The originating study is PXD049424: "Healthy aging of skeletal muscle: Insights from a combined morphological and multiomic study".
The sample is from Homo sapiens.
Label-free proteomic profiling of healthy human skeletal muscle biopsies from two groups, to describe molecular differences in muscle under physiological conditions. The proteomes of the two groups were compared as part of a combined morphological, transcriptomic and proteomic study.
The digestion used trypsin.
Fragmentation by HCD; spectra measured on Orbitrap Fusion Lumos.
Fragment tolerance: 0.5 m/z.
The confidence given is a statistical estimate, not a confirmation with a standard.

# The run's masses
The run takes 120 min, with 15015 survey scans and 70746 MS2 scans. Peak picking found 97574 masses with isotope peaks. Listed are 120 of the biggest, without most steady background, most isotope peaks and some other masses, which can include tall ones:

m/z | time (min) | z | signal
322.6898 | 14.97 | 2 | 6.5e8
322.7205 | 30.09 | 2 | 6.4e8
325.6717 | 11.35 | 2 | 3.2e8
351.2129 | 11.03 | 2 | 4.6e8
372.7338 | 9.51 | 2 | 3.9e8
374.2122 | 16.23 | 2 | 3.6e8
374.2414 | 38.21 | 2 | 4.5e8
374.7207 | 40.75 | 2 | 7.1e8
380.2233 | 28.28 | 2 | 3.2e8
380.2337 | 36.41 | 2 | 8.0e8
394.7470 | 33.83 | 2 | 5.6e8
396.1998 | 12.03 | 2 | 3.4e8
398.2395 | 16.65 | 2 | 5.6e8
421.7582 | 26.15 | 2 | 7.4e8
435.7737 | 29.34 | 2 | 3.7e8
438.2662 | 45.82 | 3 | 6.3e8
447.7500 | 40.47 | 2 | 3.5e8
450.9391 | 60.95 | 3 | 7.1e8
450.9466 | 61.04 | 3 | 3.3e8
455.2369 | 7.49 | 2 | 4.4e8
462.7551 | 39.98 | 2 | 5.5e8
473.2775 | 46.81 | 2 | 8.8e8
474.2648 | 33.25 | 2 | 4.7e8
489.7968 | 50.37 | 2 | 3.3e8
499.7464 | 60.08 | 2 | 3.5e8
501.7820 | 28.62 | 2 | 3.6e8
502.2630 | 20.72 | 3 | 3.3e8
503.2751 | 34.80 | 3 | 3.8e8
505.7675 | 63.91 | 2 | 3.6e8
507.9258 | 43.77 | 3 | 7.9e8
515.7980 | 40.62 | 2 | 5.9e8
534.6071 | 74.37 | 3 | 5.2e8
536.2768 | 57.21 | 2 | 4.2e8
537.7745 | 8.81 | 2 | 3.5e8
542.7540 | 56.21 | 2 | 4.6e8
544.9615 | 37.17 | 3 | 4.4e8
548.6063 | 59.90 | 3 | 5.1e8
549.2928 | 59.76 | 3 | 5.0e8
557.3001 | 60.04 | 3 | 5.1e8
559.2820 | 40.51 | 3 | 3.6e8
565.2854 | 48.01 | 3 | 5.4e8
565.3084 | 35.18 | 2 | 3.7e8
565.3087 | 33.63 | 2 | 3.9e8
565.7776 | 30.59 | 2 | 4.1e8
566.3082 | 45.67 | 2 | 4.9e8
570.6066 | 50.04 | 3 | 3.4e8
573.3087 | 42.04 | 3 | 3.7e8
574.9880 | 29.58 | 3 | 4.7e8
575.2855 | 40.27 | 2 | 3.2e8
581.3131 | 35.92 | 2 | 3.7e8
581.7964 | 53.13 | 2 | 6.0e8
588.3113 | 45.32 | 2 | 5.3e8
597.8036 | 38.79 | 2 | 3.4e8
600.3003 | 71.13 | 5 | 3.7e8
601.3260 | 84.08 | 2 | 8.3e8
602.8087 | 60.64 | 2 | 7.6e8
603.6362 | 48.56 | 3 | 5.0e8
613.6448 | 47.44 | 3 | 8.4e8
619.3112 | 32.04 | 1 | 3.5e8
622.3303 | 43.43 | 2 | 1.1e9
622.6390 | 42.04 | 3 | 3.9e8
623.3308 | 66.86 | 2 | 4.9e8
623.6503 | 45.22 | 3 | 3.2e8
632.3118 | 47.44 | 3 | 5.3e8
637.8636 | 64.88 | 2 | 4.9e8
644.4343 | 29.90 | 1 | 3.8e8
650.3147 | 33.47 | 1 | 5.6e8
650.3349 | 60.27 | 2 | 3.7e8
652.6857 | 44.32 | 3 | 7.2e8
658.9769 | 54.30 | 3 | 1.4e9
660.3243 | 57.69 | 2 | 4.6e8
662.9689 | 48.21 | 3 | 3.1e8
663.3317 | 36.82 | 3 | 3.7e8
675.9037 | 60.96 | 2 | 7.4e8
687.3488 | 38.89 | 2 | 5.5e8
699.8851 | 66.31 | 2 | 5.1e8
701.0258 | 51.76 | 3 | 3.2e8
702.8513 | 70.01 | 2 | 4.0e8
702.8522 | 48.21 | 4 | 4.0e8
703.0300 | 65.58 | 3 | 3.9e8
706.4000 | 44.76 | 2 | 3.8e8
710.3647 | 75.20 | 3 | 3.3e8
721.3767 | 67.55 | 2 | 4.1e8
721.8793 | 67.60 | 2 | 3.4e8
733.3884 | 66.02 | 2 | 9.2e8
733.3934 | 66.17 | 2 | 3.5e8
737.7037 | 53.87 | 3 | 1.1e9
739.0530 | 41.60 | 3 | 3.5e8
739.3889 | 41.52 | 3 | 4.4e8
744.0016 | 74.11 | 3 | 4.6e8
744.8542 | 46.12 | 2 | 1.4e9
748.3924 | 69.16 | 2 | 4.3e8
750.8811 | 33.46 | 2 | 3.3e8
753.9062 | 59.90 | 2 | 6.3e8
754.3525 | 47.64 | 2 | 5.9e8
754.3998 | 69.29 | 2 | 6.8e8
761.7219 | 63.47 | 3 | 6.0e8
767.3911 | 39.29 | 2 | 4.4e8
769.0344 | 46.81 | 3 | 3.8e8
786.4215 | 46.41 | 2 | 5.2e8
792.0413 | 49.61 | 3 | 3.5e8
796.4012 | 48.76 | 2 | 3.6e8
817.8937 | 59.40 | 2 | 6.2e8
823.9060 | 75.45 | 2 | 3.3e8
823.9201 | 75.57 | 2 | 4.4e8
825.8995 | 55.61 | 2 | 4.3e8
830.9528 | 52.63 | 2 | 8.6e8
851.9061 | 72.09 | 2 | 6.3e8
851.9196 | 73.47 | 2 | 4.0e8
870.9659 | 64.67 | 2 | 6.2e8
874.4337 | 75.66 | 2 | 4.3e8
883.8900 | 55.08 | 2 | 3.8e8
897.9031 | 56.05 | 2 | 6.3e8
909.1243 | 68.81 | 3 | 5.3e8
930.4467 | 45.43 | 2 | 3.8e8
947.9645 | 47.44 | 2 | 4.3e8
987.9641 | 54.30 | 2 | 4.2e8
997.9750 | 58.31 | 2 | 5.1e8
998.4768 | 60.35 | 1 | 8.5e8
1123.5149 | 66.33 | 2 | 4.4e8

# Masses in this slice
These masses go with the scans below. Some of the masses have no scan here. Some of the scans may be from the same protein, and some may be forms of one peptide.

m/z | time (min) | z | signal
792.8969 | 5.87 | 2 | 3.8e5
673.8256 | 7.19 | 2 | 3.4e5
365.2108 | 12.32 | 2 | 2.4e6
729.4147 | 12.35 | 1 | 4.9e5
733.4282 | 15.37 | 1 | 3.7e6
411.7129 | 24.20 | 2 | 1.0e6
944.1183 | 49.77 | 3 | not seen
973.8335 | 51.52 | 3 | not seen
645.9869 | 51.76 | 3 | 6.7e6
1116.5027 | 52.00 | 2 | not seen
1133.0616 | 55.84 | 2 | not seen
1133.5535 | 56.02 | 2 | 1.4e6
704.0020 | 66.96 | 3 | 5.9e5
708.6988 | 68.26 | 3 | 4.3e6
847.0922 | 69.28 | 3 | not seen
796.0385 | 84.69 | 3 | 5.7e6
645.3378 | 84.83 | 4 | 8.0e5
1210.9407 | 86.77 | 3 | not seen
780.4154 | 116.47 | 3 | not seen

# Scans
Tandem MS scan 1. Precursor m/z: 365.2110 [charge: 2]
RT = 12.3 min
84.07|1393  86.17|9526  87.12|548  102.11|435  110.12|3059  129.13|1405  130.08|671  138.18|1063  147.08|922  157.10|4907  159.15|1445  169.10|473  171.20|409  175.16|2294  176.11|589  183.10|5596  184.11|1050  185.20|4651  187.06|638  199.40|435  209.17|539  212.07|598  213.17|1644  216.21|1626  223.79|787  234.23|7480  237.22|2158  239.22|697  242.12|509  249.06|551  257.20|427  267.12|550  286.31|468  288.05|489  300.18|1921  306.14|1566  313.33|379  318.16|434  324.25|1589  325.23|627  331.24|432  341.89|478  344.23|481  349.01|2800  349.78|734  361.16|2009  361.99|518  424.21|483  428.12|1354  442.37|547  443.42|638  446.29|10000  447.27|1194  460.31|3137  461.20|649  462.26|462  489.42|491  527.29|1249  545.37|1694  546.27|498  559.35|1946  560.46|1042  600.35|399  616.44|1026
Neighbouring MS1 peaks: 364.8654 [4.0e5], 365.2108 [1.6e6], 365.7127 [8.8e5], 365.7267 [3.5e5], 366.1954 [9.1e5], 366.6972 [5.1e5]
Best match: LAVPDSK (prob. 99%)
Protein: Smoothelin-like protein 1 (SMTNL1, A8MU46)
Fragment matches: y1 at 147.08 | y2 at 234.23 | y4 at 446.29 | y5 at 545.37 | y6 at 616.44 | b2 at 185.20 | y1-H2O at 129.13 | y2-H2O at 216.21 | y3-H2O at 331.24 | a2 at 157.10 | y4 13C at 447.27 | y5 13C at 546.27

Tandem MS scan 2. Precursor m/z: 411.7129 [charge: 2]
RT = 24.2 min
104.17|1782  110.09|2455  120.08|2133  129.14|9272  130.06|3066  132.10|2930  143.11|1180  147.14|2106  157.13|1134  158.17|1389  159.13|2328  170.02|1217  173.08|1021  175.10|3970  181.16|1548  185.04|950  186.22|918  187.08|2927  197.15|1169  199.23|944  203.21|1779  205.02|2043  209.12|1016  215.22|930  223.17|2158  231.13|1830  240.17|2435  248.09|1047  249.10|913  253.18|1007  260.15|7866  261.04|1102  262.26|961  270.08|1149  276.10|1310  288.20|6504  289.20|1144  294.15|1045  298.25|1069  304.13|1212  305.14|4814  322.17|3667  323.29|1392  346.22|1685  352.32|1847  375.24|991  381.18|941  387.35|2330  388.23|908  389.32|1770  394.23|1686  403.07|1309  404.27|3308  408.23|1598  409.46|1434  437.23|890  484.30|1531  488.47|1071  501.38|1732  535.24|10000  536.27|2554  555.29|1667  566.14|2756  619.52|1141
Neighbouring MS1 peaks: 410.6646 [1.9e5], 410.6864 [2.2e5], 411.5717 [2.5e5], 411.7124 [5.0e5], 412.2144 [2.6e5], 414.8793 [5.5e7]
Best match: TWMVGTK (prob. 85%); or SSISC[Carbamidomethyl]LR (prob. 10%)
Fragment matches for the first candidate: y1 at 147.14 | y2 at 248.09 | y3 at 305.14 | y4 at 404.27 | y5 at 535.24 | b2 at 288.20 | y1-H2O at 129.14 | b2-H2O at 270.08 | a2 at 260.15 | imm(M) at 104.17 | imm(W) at 159.13 | y5 13C at 536.27

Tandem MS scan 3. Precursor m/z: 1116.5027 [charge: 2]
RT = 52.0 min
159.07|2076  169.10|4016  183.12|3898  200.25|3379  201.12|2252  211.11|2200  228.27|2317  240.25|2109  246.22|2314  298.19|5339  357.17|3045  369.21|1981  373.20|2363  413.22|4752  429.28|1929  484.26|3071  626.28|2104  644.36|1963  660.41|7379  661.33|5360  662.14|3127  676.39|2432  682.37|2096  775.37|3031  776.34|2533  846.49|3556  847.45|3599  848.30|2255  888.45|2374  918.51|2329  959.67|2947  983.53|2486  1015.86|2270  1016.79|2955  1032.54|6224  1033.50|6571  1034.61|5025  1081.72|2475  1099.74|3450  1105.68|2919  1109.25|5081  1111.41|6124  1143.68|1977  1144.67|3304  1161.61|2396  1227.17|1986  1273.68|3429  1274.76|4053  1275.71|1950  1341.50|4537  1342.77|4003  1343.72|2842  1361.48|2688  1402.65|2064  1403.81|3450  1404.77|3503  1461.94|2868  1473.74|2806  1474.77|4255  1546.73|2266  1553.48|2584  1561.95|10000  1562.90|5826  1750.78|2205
Best match: APAEDGMSAELQGEAN[Deamidated]GLDEVK (prob. 90%)
Protein: Smoothelin-like protein 1 (SMTNL1, A8MU46)
Fragment matches: y2 at 246.22 | y6 at 660.41 | y7 at 775.37 | y8 at 846.49 | y10 at 1032.54 | y12 at 1273.68 | y13 at 1402.65 | y14 at 1473.74 | b2 at 169.10 | b3 at 240.25 | b4 at 369.21 | b5 at 484.26 | y2-H2O at 228.27 | a7 at 644.36

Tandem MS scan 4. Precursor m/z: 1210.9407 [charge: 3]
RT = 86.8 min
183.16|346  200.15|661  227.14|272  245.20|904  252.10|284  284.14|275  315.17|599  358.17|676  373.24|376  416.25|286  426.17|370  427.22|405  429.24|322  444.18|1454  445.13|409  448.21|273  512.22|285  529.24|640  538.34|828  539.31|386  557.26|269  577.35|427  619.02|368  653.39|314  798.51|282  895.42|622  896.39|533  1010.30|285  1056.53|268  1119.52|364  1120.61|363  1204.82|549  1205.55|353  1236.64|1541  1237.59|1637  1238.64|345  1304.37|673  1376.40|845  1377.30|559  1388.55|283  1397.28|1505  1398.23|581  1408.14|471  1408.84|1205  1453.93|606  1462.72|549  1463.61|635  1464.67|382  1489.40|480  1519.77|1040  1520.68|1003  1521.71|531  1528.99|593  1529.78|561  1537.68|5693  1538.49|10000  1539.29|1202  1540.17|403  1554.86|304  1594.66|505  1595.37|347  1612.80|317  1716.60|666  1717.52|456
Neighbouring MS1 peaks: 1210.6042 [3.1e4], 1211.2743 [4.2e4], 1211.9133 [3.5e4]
Best match: AQDEIPALSVSRPQ[Deamidated]TGLSFLGPEPEDLEDLYSR (prob. 35%)
Protein: 26S proteasome regulatory subunit 6B (PSMC4, P43686), if the peptide is right
Fragment matches: y4 at 538.34 | y5 at 653.39 | y7 at 895.42 | y10 at 1236.64 | y10++ at 619.02 | y12 at 1462.72 | y13 at 1519.77 | y23++ at 1304.37 | y25++ at 1397.28 | y26++ at 1453.93 | y27++ at 1489.40 | y28++ at 1537.68 | y31++ at 1716.60 | b2 at 200.15 | b3 at 315.17 | b4 at 444.18 | b5 at 557.26 | b20++ at 1056.53 | y2-NH3 at 245.20 | b2-NH3 at 183.16 | b4-H2O at 426.17 | b4-NH3 at 427.22 | b24-H2O++ at 1237.59 | a4 at 416.25 | b4 13C at 445.13 | y13 13C at 1520.68

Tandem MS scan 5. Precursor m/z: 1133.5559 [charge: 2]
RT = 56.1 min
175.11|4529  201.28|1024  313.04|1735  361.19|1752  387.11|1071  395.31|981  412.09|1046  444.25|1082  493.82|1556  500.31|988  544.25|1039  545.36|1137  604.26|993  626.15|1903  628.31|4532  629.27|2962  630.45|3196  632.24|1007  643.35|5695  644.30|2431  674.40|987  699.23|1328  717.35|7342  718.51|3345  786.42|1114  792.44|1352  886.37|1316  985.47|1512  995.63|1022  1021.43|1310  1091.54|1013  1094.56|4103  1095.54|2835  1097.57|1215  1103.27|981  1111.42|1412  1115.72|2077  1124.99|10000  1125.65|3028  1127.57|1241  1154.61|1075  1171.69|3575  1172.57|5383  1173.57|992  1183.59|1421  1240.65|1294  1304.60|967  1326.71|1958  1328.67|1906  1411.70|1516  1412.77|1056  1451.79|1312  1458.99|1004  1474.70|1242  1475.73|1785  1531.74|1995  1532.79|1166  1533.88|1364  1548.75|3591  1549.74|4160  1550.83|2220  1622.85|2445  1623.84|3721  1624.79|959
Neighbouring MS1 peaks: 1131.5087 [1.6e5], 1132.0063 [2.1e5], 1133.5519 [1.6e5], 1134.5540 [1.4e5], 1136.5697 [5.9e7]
Best match: RGTGGVDTAAVADVYDISNIDR isolated at M+1 (prob. 65%)
Protein: Creatine kinase S-type, mitochondrial (CKMT2, P17540), if the peptide is right
Fragment matches: y1 at 175.11 | y5 at 604.26 | y6 at 717.35 | y8 at 995.63 | y9 at 1094.56 | y15 at 1622.85 | b7 at 643.35 | b10 at 886.37 | b11 at 985.47 | b13 at 1171.69 | b16 at 1548.75 | b13-NH3 at 1154.61 | b16-NH3 at 1531.74 | a6 at 500.31 | parent-NH3++ at 1124.99 | b7 13C at 644.30 | y6 13C at 718.51 | y9 13C at 1095.54 | b16-NH3 13C at 1532.79 | b16 13C at 1549.74

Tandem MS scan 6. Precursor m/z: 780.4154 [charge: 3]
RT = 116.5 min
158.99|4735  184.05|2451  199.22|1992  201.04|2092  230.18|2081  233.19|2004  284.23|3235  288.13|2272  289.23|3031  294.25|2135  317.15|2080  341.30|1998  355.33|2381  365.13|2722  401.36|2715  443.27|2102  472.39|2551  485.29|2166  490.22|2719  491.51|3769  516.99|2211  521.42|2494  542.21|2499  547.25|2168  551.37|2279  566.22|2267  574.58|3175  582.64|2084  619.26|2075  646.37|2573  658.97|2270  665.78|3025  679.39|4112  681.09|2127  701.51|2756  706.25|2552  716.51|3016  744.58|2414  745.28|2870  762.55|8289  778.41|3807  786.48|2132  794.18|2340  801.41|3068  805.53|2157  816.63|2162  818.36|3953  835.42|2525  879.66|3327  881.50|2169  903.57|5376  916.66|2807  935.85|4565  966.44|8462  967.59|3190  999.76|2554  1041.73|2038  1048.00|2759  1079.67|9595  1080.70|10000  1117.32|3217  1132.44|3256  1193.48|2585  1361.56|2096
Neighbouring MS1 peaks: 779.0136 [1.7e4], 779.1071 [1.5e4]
Best match: TQMGNTTTVNVIISTVDYLLR (prob. 99%)
Protein: Ryanodine receptor 3 (RYR3, Q15413)
Fragment matches: y2 at 288.13 | y3 at 401.36 | y5 at 679.39 | y6 at 778.41 | y8 at 966.44 | y9 at 1079.67 | y11++ at 646.37 | b2 at 230.18 | b8 at 835.42 | b11++ at 574.58 | y4-NH3 at 547.25 | b8-NH3 at 818.36 | a7 at 706.25 | y7 or b17-H2O++ at 879.66 | y8 13C at 967.59

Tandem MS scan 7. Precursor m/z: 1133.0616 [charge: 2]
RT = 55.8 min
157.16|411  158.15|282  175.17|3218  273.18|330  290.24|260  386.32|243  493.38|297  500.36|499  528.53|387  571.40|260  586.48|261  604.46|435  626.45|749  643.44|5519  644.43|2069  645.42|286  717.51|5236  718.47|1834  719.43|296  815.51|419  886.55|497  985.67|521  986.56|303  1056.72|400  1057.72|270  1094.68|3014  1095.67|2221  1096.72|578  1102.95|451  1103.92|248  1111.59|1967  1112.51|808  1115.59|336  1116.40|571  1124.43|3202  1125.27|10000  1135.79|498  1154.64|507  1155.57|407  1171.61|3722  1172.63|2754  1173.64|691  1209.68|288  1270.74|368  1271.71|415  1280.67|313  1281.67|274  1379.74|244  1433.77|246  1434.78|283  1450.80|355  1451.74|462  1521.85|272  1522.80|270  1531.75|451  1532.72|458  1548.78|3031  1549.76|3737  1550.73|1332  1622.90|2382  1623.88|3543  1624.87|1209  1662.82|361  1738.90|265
Best match: RGTGGVDTAAVADVYDISNIDR (prob. 99%)
Protein: Creatine kinase S-type, mitochondrial (CKMT2, P17540)
Fragment matches: y1 at 175.17 | y2 at 290.24 | y5 at 604.46 | y6 at 717.51 | y9 at 1094.68 | y10 at 1209.68 | y11 at 1280.67 | y12 at 1379.74 | y13 at 1450.80 | y14 at 1521.85 | y15 at 1622.90 | b7 at 643.44 | b10 at 886.55 | b11 at 985.67 | b11++ at 493.38 | b12 at 1056.72 | b13 at 1171.61 | b14 at 1270.74 | b16 at 1548.78 | y1-H2O at 157.16 | y2-NH3 at 273.18 | y3-NH3 at 386.32 | b7-NH3 at 626.45 | b13-NH3 at 1154.64 | b16-NH3 at 1531.75 | parent-H2O++ at 1124.43 | b7 13C at 644.43 | y6 13C at 718.47 | b11 13C at 986.56 | b12 13C at 1057.72 | y9 13C at 1095.67 | b13-NH3 13C at 1155.57 | b13 13C at 1172.63 | y11 13C at 1281.67 | y14 13C at 1522.80 | b16-NH3 13C at 1532.72

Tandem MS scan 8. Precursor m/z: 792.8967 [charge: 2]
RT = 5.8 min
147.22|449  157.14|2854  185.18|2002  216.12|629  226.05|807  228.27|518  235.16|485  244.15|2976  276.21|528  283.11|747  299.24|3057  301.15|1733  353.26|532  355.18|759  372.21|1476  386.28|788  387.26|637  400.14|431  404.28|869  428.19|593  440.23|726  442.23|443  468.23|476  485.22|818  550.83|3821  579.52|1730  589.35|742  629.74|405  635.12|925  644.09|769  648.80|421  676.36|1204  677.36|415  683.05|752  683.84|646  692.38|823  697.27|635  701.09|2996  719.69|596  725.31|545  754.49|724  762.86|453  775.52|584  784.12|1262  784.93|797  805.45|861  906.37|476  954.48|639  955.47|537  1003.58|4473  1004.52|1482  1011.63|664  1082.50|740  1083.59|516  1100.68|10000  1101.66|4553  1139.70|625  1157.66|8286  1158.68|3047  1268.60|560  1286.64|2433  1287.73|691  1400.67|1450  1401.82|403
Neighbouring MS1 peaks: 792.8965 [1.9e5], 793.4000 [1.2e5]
Best match: AINEGPPTESGKQEK (prob. 99%)
Protein: Smoothelin-like protein 1 (SMTNL1, A8MU46)
Fragment matches: y1 at 147.22 | y2 at 276.21 | y3 at 404.28 | y5 at 589.35 | y6 at 676.36 | y7 at 805.45 | y8 at 906.37 | y9 at 1003.58 | y10 at 1100.68 | y10++ at 550.83 | y11 at 1157.66 | y11++ at 579.52 | y12 at 1286.64 | y12++ at 644.09 | y13 at 1400.67 | y13++ at 701.09 | b2 at 185.18 | b3 at 299.24 | b4 at 428.19 | b5 at 485.22 | y3-H2O at 386.28 | y10-H2O at 1082.50 | y11-H2O at 1139.70 | y12-H2O at 1268.60 | y12-H2O++ at 635.12 | b5-NH3 at 468.23 | a2 at 157.14 | parent-H2O++ at 784.12 | y6 13C at 677.36 | y9 13C at 1004.52 | y10 13C at 1101.66 | y11 13C at 1158.68 | y12 13C at 1287.73 | y13 13C at 1401.82

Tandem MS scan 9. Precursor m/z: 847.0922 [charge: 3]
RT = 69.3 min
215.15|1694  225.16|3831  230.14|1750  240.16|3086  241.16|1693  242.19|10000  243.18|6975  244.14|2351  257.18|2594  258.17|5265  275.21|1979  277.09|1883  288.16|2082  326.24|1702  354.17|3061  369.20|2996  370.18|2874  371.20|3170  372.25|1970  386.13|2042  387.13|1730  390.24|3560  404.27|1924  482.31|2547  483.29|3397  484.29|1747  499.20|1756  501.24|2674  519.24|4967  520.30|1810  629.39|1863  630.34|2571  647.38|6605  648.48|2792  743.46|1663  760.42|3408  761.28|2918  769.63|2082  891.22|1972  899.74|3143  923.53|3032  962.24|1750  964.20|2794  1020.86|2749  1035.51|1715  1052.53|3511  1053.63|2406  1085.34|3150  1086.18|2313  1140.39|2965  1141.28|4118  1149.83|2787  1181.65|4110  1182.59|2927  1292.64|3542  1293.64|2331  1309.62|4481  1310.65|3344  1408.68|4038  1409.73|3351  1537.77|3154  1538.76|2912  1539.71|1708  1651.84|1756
Best match: LQQELEFLEVQEEYIKDEQK isolated at M+1 (prob. 85%)
Protein: 26S proteasome regulatory subunit 6B (PSMC4, P43686)
Fragment matches: y2 at 275.21 | y3 at 404.27 | y4 at 519.24 | y5 at 647.38 | y6 at 760.42 | y7 at 923.53 | y8 at 1052.53 | y9 at 1181.65 | y10 at 1309.62 | y11 at 1408.68 | y12 at 1537.77 | y12++ at 769.63 | y14++ at 899.74 | y15++ at 964.20 | y16++ at 1020.86 | y17++ at 1085.34 | b2 at 242.19 | b4 at 499.20 | y2-H2O at 257.18 | y2-NH3 at 258.17 | y3-H2O at 386.13 | y5-H2O at 629.39 | y5-NH3 at 630.34 | y8-NH3 at 1035.51 | b2-NH3 at 225.16 | b4-NH3 at 482.31 | y4-H2O or b8++ at 501.24 | y4 13C at 520.30 | y5 13C at 648.48 | y8 13C at 1053.63 | y9 13C at 1182.59 | y10 13C at 1310.65 | y11 13C at 1409.73 | y12 13C at 1538.76

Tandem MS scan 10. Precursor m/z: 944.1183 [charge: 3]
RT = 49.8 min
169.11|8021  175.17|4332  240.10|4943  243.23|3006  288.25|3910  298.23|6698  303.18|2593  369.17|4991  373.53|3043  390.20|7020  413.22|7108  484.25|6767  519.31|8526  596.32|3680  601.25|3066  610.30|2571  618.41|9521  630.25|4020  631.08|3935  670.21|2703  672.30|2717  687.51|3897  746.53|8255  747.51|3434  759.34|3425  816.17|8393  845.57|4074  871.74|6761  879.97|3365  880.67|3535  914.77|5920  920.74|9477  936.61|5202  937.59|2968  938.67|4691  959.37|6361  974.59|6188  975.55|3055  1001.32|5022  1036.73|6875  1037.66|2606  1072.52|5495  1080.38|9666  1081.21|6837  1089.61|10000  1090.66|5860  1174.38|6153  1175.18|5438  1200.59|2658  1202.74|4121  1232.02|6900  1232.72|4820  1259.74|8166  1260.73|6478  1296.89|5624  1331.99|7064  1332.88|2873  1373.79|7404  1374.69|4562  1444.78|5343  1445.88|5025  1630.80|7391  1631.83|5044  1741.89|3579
Against scan 3, the neutral mass is about 598.34 Da heavier. Recurring here: that scan's b2, b3, b4 and b5. Shifted by that mass: that scan's y7 to 1373.79 (y12 here), y8 to 1444.78 (y13 here), y10 to 1630.80 (y15 here).
Best match: APAEDGMSAELQGEANGLDEVKVESQR (prob. 90%)
Protein: Smoothelin-like protein 1 (SMTNL1, A8MU46)
Fragment matches: y1 at 175.17 | y2 at 303.18 | y3 at 390.20 | y4 at 519.31 | y5 at 618.41 | y6 at 746.53 | y7 at 845.57 | y8 at 974.59 | y9 at 1089.61 | y10 at 1202.74 | y11 at 1259.74 | y12 at 1373.79 | y12++ at 687.51 | y13 at 1444.78 | y15 at 1630.80 | y15++ at 816.17 | y16++ at 879.97 | y17++ at 936.61 | y18++ at 1001.32 | y19++ at 1036.73 | y20++ at 1080.38 | y22++ at 1174.38 | y23++ at 1232.02 | y25++ at 1331.99 | y26+++ at 920.74 | b2 at 169.11 | b3 at 240.10 | b4 at 369.17 | b5 at 484.25 | b7 at 672.30 | b8 at 759.34 | b10 at 959.37 | b11 at 1072.52 | b12 at 1200.59 | b18 at 1741.89 | b18++ at 871.74 | y6 13C at 747.51 | y8 13C at 975.55 | y9 13C at 1090.66 | y11 13C at 1260.73 | y12 13C at 1374.69 | y13 13C at 1445.88 | y15 13C at 1631.83

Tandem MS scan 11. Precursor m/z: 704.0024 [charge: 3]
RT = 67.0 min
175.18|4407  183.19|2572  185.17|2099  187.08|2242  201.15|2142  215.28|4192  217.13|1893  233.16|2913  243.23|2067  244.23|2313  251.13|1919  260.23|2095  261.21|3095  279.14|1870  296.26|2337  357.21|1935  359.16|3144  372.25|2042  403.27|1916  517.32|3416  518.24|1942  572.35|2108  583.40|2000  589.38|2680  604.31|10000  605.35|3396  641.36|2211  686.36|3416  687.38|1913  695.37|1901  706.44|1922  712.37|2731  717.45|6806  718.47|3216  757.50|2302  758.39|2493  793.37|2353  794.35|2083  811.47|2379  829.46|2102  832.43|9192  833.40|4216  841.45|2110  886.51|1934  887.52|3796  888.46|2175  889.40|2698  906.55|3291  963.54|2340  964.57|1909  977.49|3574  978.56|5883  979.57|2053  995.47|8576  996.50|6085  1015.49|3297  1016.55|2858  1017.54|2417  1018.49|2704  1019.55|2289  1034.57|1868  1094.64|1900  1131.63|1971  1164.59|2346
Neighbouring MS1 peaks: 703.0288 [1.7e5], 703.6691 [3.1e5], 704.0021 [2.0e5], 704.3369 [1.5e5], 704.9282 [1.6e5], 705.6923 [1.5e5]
Best match: GTGGVDTAAVADVYDISNIDR isolated at M+1 (prob. 35%); or GTGGVDTAAVADVYDISN[Deamidated]IDR (prob. 10%)
Protein: Creatine kinase S-type, mitochondrial (CKMT2, P17540), if the peptide is right
Fragment matches for the first candidate: y1 at 175.18 | y3 at 403.27 | y4 at 517.32 | y5 at 604.31 | y6 at 717.45 | y6++ at 359.16 | y7 at 832.43 | y8 at 995.47 | y9 at 1094.64 | b5 at 372.25 | b10 at 829.46 | b12 at 1015.49 | b9-H2O at 712.37 | y6 13C at 718.47 | y7 13C at 833.40 | y8 13C at 996.50

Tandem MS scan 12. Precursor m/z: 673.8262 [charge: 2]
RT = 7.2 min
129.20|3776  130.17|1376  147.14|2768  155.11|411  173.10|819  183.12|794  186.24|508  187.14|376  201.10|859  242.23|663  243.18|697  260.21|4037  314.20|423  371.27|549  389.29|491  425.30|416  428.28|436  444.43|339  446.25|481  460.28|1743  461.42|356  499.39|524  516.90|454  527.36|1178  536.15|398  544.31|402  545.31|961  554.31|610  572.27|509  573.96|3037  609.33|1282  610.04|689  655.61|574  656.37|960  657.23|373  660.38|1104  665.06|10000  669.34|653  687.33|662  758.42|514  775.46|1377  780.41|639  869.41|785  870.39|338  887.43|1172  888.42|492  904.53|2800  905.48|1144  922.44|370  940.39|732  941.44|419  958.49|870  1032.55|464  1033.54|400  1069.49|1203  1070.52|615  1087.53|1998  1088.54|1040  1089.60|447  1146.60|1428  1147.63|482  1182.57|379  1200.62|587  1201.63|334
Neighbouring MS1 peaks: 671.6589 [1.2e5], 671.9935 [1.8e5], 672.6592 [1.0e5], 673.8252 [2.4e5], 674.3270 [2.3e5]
Best match: EAGGKEDAEAELK (prob. 99%)
Protein: Smoothelin-like protein 1 (SMTNL1, A8MU46)
Fragment matches: y1 at 147.14 | y2 at 260.21 | y3 at 389.29 | y4 at 460.28 | y6 at 660.38 | y7 at 775.46 | y8 at 904.53 | y9 at 1032.55 | y9++ at 516.90 | y10++ at 545.31 | y11 at 1146.60 | y11++ at 573.96 | y12++ at 609.33 | b2 at 201.10 | b6 at 572.27 | b7 at 687.33 | b9 at 887.43 | b10 at 958.49 | b11 at 1087.53 | y1-H2O at 129.20 | y2-H2O at 242.23 | y2-NH3 at 243.18 | y3-H2O at 371.27 | b2-H2O at 183.12 | b5-H2O at 425.30 | b6-H2O at 554.31 | b7-H2O at 669.34 | b9-H2O at 869.41 | b10-H2O at 940.39 | b11-H2O at 1069.49 | b12-H2O at 1182.57 | a2 at 173.10 | parent-H2O++ at 665.06 | y4 13C at 461.42 | b9 13C at 888.42 | y8 13C at 905.48 | b11 13C at 1088.54 | y11 13C at 1147.63

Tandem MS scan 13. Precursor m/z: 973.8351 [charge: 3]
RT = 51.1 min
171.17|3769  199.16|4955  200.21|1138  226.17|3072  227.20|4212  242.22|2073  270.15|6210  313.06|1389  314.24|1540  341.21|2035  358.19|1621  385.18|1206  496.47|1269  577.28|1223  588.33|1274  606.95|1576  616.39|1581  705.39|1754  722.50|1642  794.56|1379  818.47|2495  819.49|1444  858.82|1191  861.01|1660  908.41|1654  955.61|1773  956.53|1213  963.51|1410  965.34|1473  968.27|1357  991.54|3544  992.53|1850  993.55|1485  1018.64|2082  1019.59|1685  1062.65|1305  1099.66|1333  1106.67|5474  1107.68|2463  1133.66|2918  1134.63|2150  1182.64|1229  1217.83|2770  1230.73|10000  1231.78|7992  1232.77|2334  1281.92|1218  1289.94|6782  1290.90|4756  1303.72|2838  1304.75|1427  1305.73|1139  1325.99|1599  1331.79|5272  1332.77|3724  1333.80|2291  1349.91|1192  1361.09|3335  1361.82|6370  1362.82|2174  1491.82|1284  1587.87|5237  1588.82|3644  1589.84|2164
Best match: VVAAPQRPGTEPQPEMPDTVLQSETLK isolated at M+1 (prob. 45%); or VVAAPQRPGTEPQPEMPDTVLQ[Deamidated]SETLK (prob. 15%); or VVAAPQRPGTEPQ[Deamidated]PEMPDTVLQSETLK (prob. 15%)
Protein: Mitochondrial proton/calcium exchanger protein (LETM1, O95202), if the peptide is right
Fragment matches for the first candidate: y5 at 577.28 | y6 at 705.39 | y7 at 818.47 | y9 at 1018.64 | y10 at 1133.66 | y11 at 1230.73 | y12 at 1361.82 | y14 at 1587.87 | y14++ at 794.56 | y15++ at 858.82 | y23++ at 1289.94 | y25++ at 1361.09 | b2 at 199.16 | b3 at 270.15 | b4 at 341.21 | b7 at 722.50 | b11 at 1106.67 | b13 at 1331.79 | a2 at 171.17 | a3 or y2-H2O at 242.22 | y9 13C at 1019.59 | y10 13C at 1134.63 | y11 13C at 1231.78 | b13 13C at 1332.77 | y12 13C at 1362.82 | y14 13C at 1588.82

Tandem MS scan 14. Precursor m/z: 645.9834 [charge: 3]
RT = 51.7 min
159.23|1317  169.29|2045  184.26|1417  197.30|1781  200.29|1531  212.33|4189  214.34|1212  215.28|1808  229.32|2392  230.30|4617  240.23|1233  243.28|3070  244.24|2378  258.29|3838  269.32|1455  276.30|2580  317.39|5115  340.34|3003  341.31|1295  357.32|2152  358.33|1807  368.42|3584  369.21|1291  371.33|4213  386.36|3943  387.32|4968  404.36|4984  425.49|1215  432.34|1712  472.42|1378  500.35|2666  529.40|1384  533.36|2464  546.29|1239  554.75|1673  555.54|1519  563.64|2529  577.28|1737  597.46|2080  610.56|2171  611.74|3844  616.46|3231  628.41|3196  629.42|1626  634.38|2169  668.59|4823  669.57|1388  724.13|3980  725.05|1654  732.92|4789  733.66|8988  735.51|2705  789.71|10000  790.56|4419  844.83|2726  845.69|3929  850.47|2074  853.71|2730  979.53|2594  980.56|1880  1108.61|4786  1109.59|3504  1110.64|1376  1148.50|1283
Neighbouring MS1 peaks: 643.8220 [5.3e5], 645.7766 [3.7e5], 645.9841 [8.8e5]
Best match: AGTQIEN[Deamidated]IEEDFRDGLK (prob. 55%); or AGTQ[Deamidated]IENIEEDFRDGLK (prob. 20%); or AGTQIENIEEDFRDGLK isolated at M+1 (prob. 10%)
Protein: Alpha-actinin-1 (ACTN1, P12814)
Fragment matches for the first candidate: y3 at 317.39 | y3++ at 159.23 | y4 at 432.34 | y6 at 735.51 | y6++ at 368.42 | y7 at 850.47 | y8 at 979.53 | y9 at 1108.61 | y9++ at 554.75 | y10++ at 611.74 | y12++ at 733.66 | b3 at 230.30 | b3-H2O at 212.33 | b4-H2O at 340.34 | y8 13C at 980.56 | y9 13C at 1109.59

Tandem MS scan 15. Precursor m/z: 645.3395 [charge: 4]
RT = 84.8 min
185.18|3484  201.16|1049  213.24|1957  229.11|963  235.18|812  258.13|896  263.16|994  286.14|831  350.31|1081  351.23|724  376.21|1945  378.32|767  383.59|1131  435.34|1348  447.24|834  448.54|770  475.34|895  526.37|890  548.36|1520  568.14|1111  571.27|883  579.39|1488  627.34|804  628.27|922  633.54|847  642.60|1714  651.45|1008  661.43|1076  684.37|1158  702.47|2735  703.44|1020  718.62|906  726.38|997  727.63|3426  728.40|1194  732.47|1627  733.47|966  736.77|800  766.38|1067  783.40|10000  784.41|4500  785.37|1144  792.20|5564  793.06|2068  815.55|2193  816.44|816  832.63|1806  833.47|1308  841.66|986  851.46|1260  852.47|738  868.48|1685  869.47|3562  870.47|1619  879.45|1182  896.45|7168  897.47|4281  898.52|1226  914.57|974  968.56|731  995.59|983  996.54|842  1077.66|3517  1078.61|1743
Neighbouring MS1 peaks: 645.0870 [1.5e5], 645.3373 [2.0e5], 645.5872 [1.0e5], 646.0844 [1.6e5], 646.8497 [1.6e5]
Best match: no reliable match

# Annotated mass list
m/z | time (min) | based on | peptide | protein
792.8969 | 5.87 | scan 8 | AINEGPPTESGKQEK | SMTNL1
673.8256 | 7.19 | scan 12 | EAGGKEDAEAELK | SMTNL1
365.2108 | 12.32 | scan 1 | LAVPDSK | SMTNL1
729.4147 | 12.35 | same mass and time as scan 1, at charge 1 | LAVPDSK | SMTNL1
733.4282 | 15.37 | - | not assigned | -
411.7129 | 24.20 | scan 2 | TWMVGTK | -
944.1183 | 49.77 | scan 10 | APAEDGMSAELQGEANGLDEVKVESQR | SMTNL1
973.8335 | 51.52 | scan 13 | VVAAPQRPGTEPQPEMPDTVLQSETLK isolated at M+1 (only a guess) | LETM1, if the peptide is right
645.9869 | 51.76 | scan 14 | AGTQIEN[Deamidated]IEEDFRDGLK (modification uncertain) | ACTN1
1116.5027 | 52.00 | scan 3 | APAEDGMSAELQGEAN[Deamidated]GLDEVK | SMTNL1
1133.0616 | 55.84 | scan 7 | RGTGGVDTAAVADVYDISNIDR | CKMT2
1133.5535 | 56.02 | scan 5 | RGTGGVDTAAVADVYDISNIDR isolated at M+1 (uncertain) | CKMT2, if the peptide is right
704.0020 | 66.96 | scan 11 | GTGGVDTAAVADVYDISNIDR isolated at M+1 (only a guess) | CKMT2, if the peptide is right
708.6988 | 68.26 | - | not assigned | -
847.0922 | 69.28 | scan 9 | LQQELEFLEVQEEYIKDEQK isolated at M+1 | PSMC4
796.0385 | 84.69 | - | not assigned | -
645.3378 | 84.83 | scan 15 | not assigned | -
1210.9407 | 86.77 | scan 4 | AQDEIPALSVSRPQ[Deamidated]TGLSFLGPEPEDLEDLYSR (only a guess) | PSMC4, if the peptide is right
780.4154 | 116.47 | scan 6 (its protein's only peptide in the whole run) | TQMGNTTTVNVIISTVDYLLR | RYR3 (rests on one peptide)

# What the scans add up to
- Scans 1, 3, 8, 10 and 12: 5 peptides of Smoothelin-like protein 1 (SMTNL1, A8MU46). These scans cover residues 41-95 and 464-470 of its 494 residues.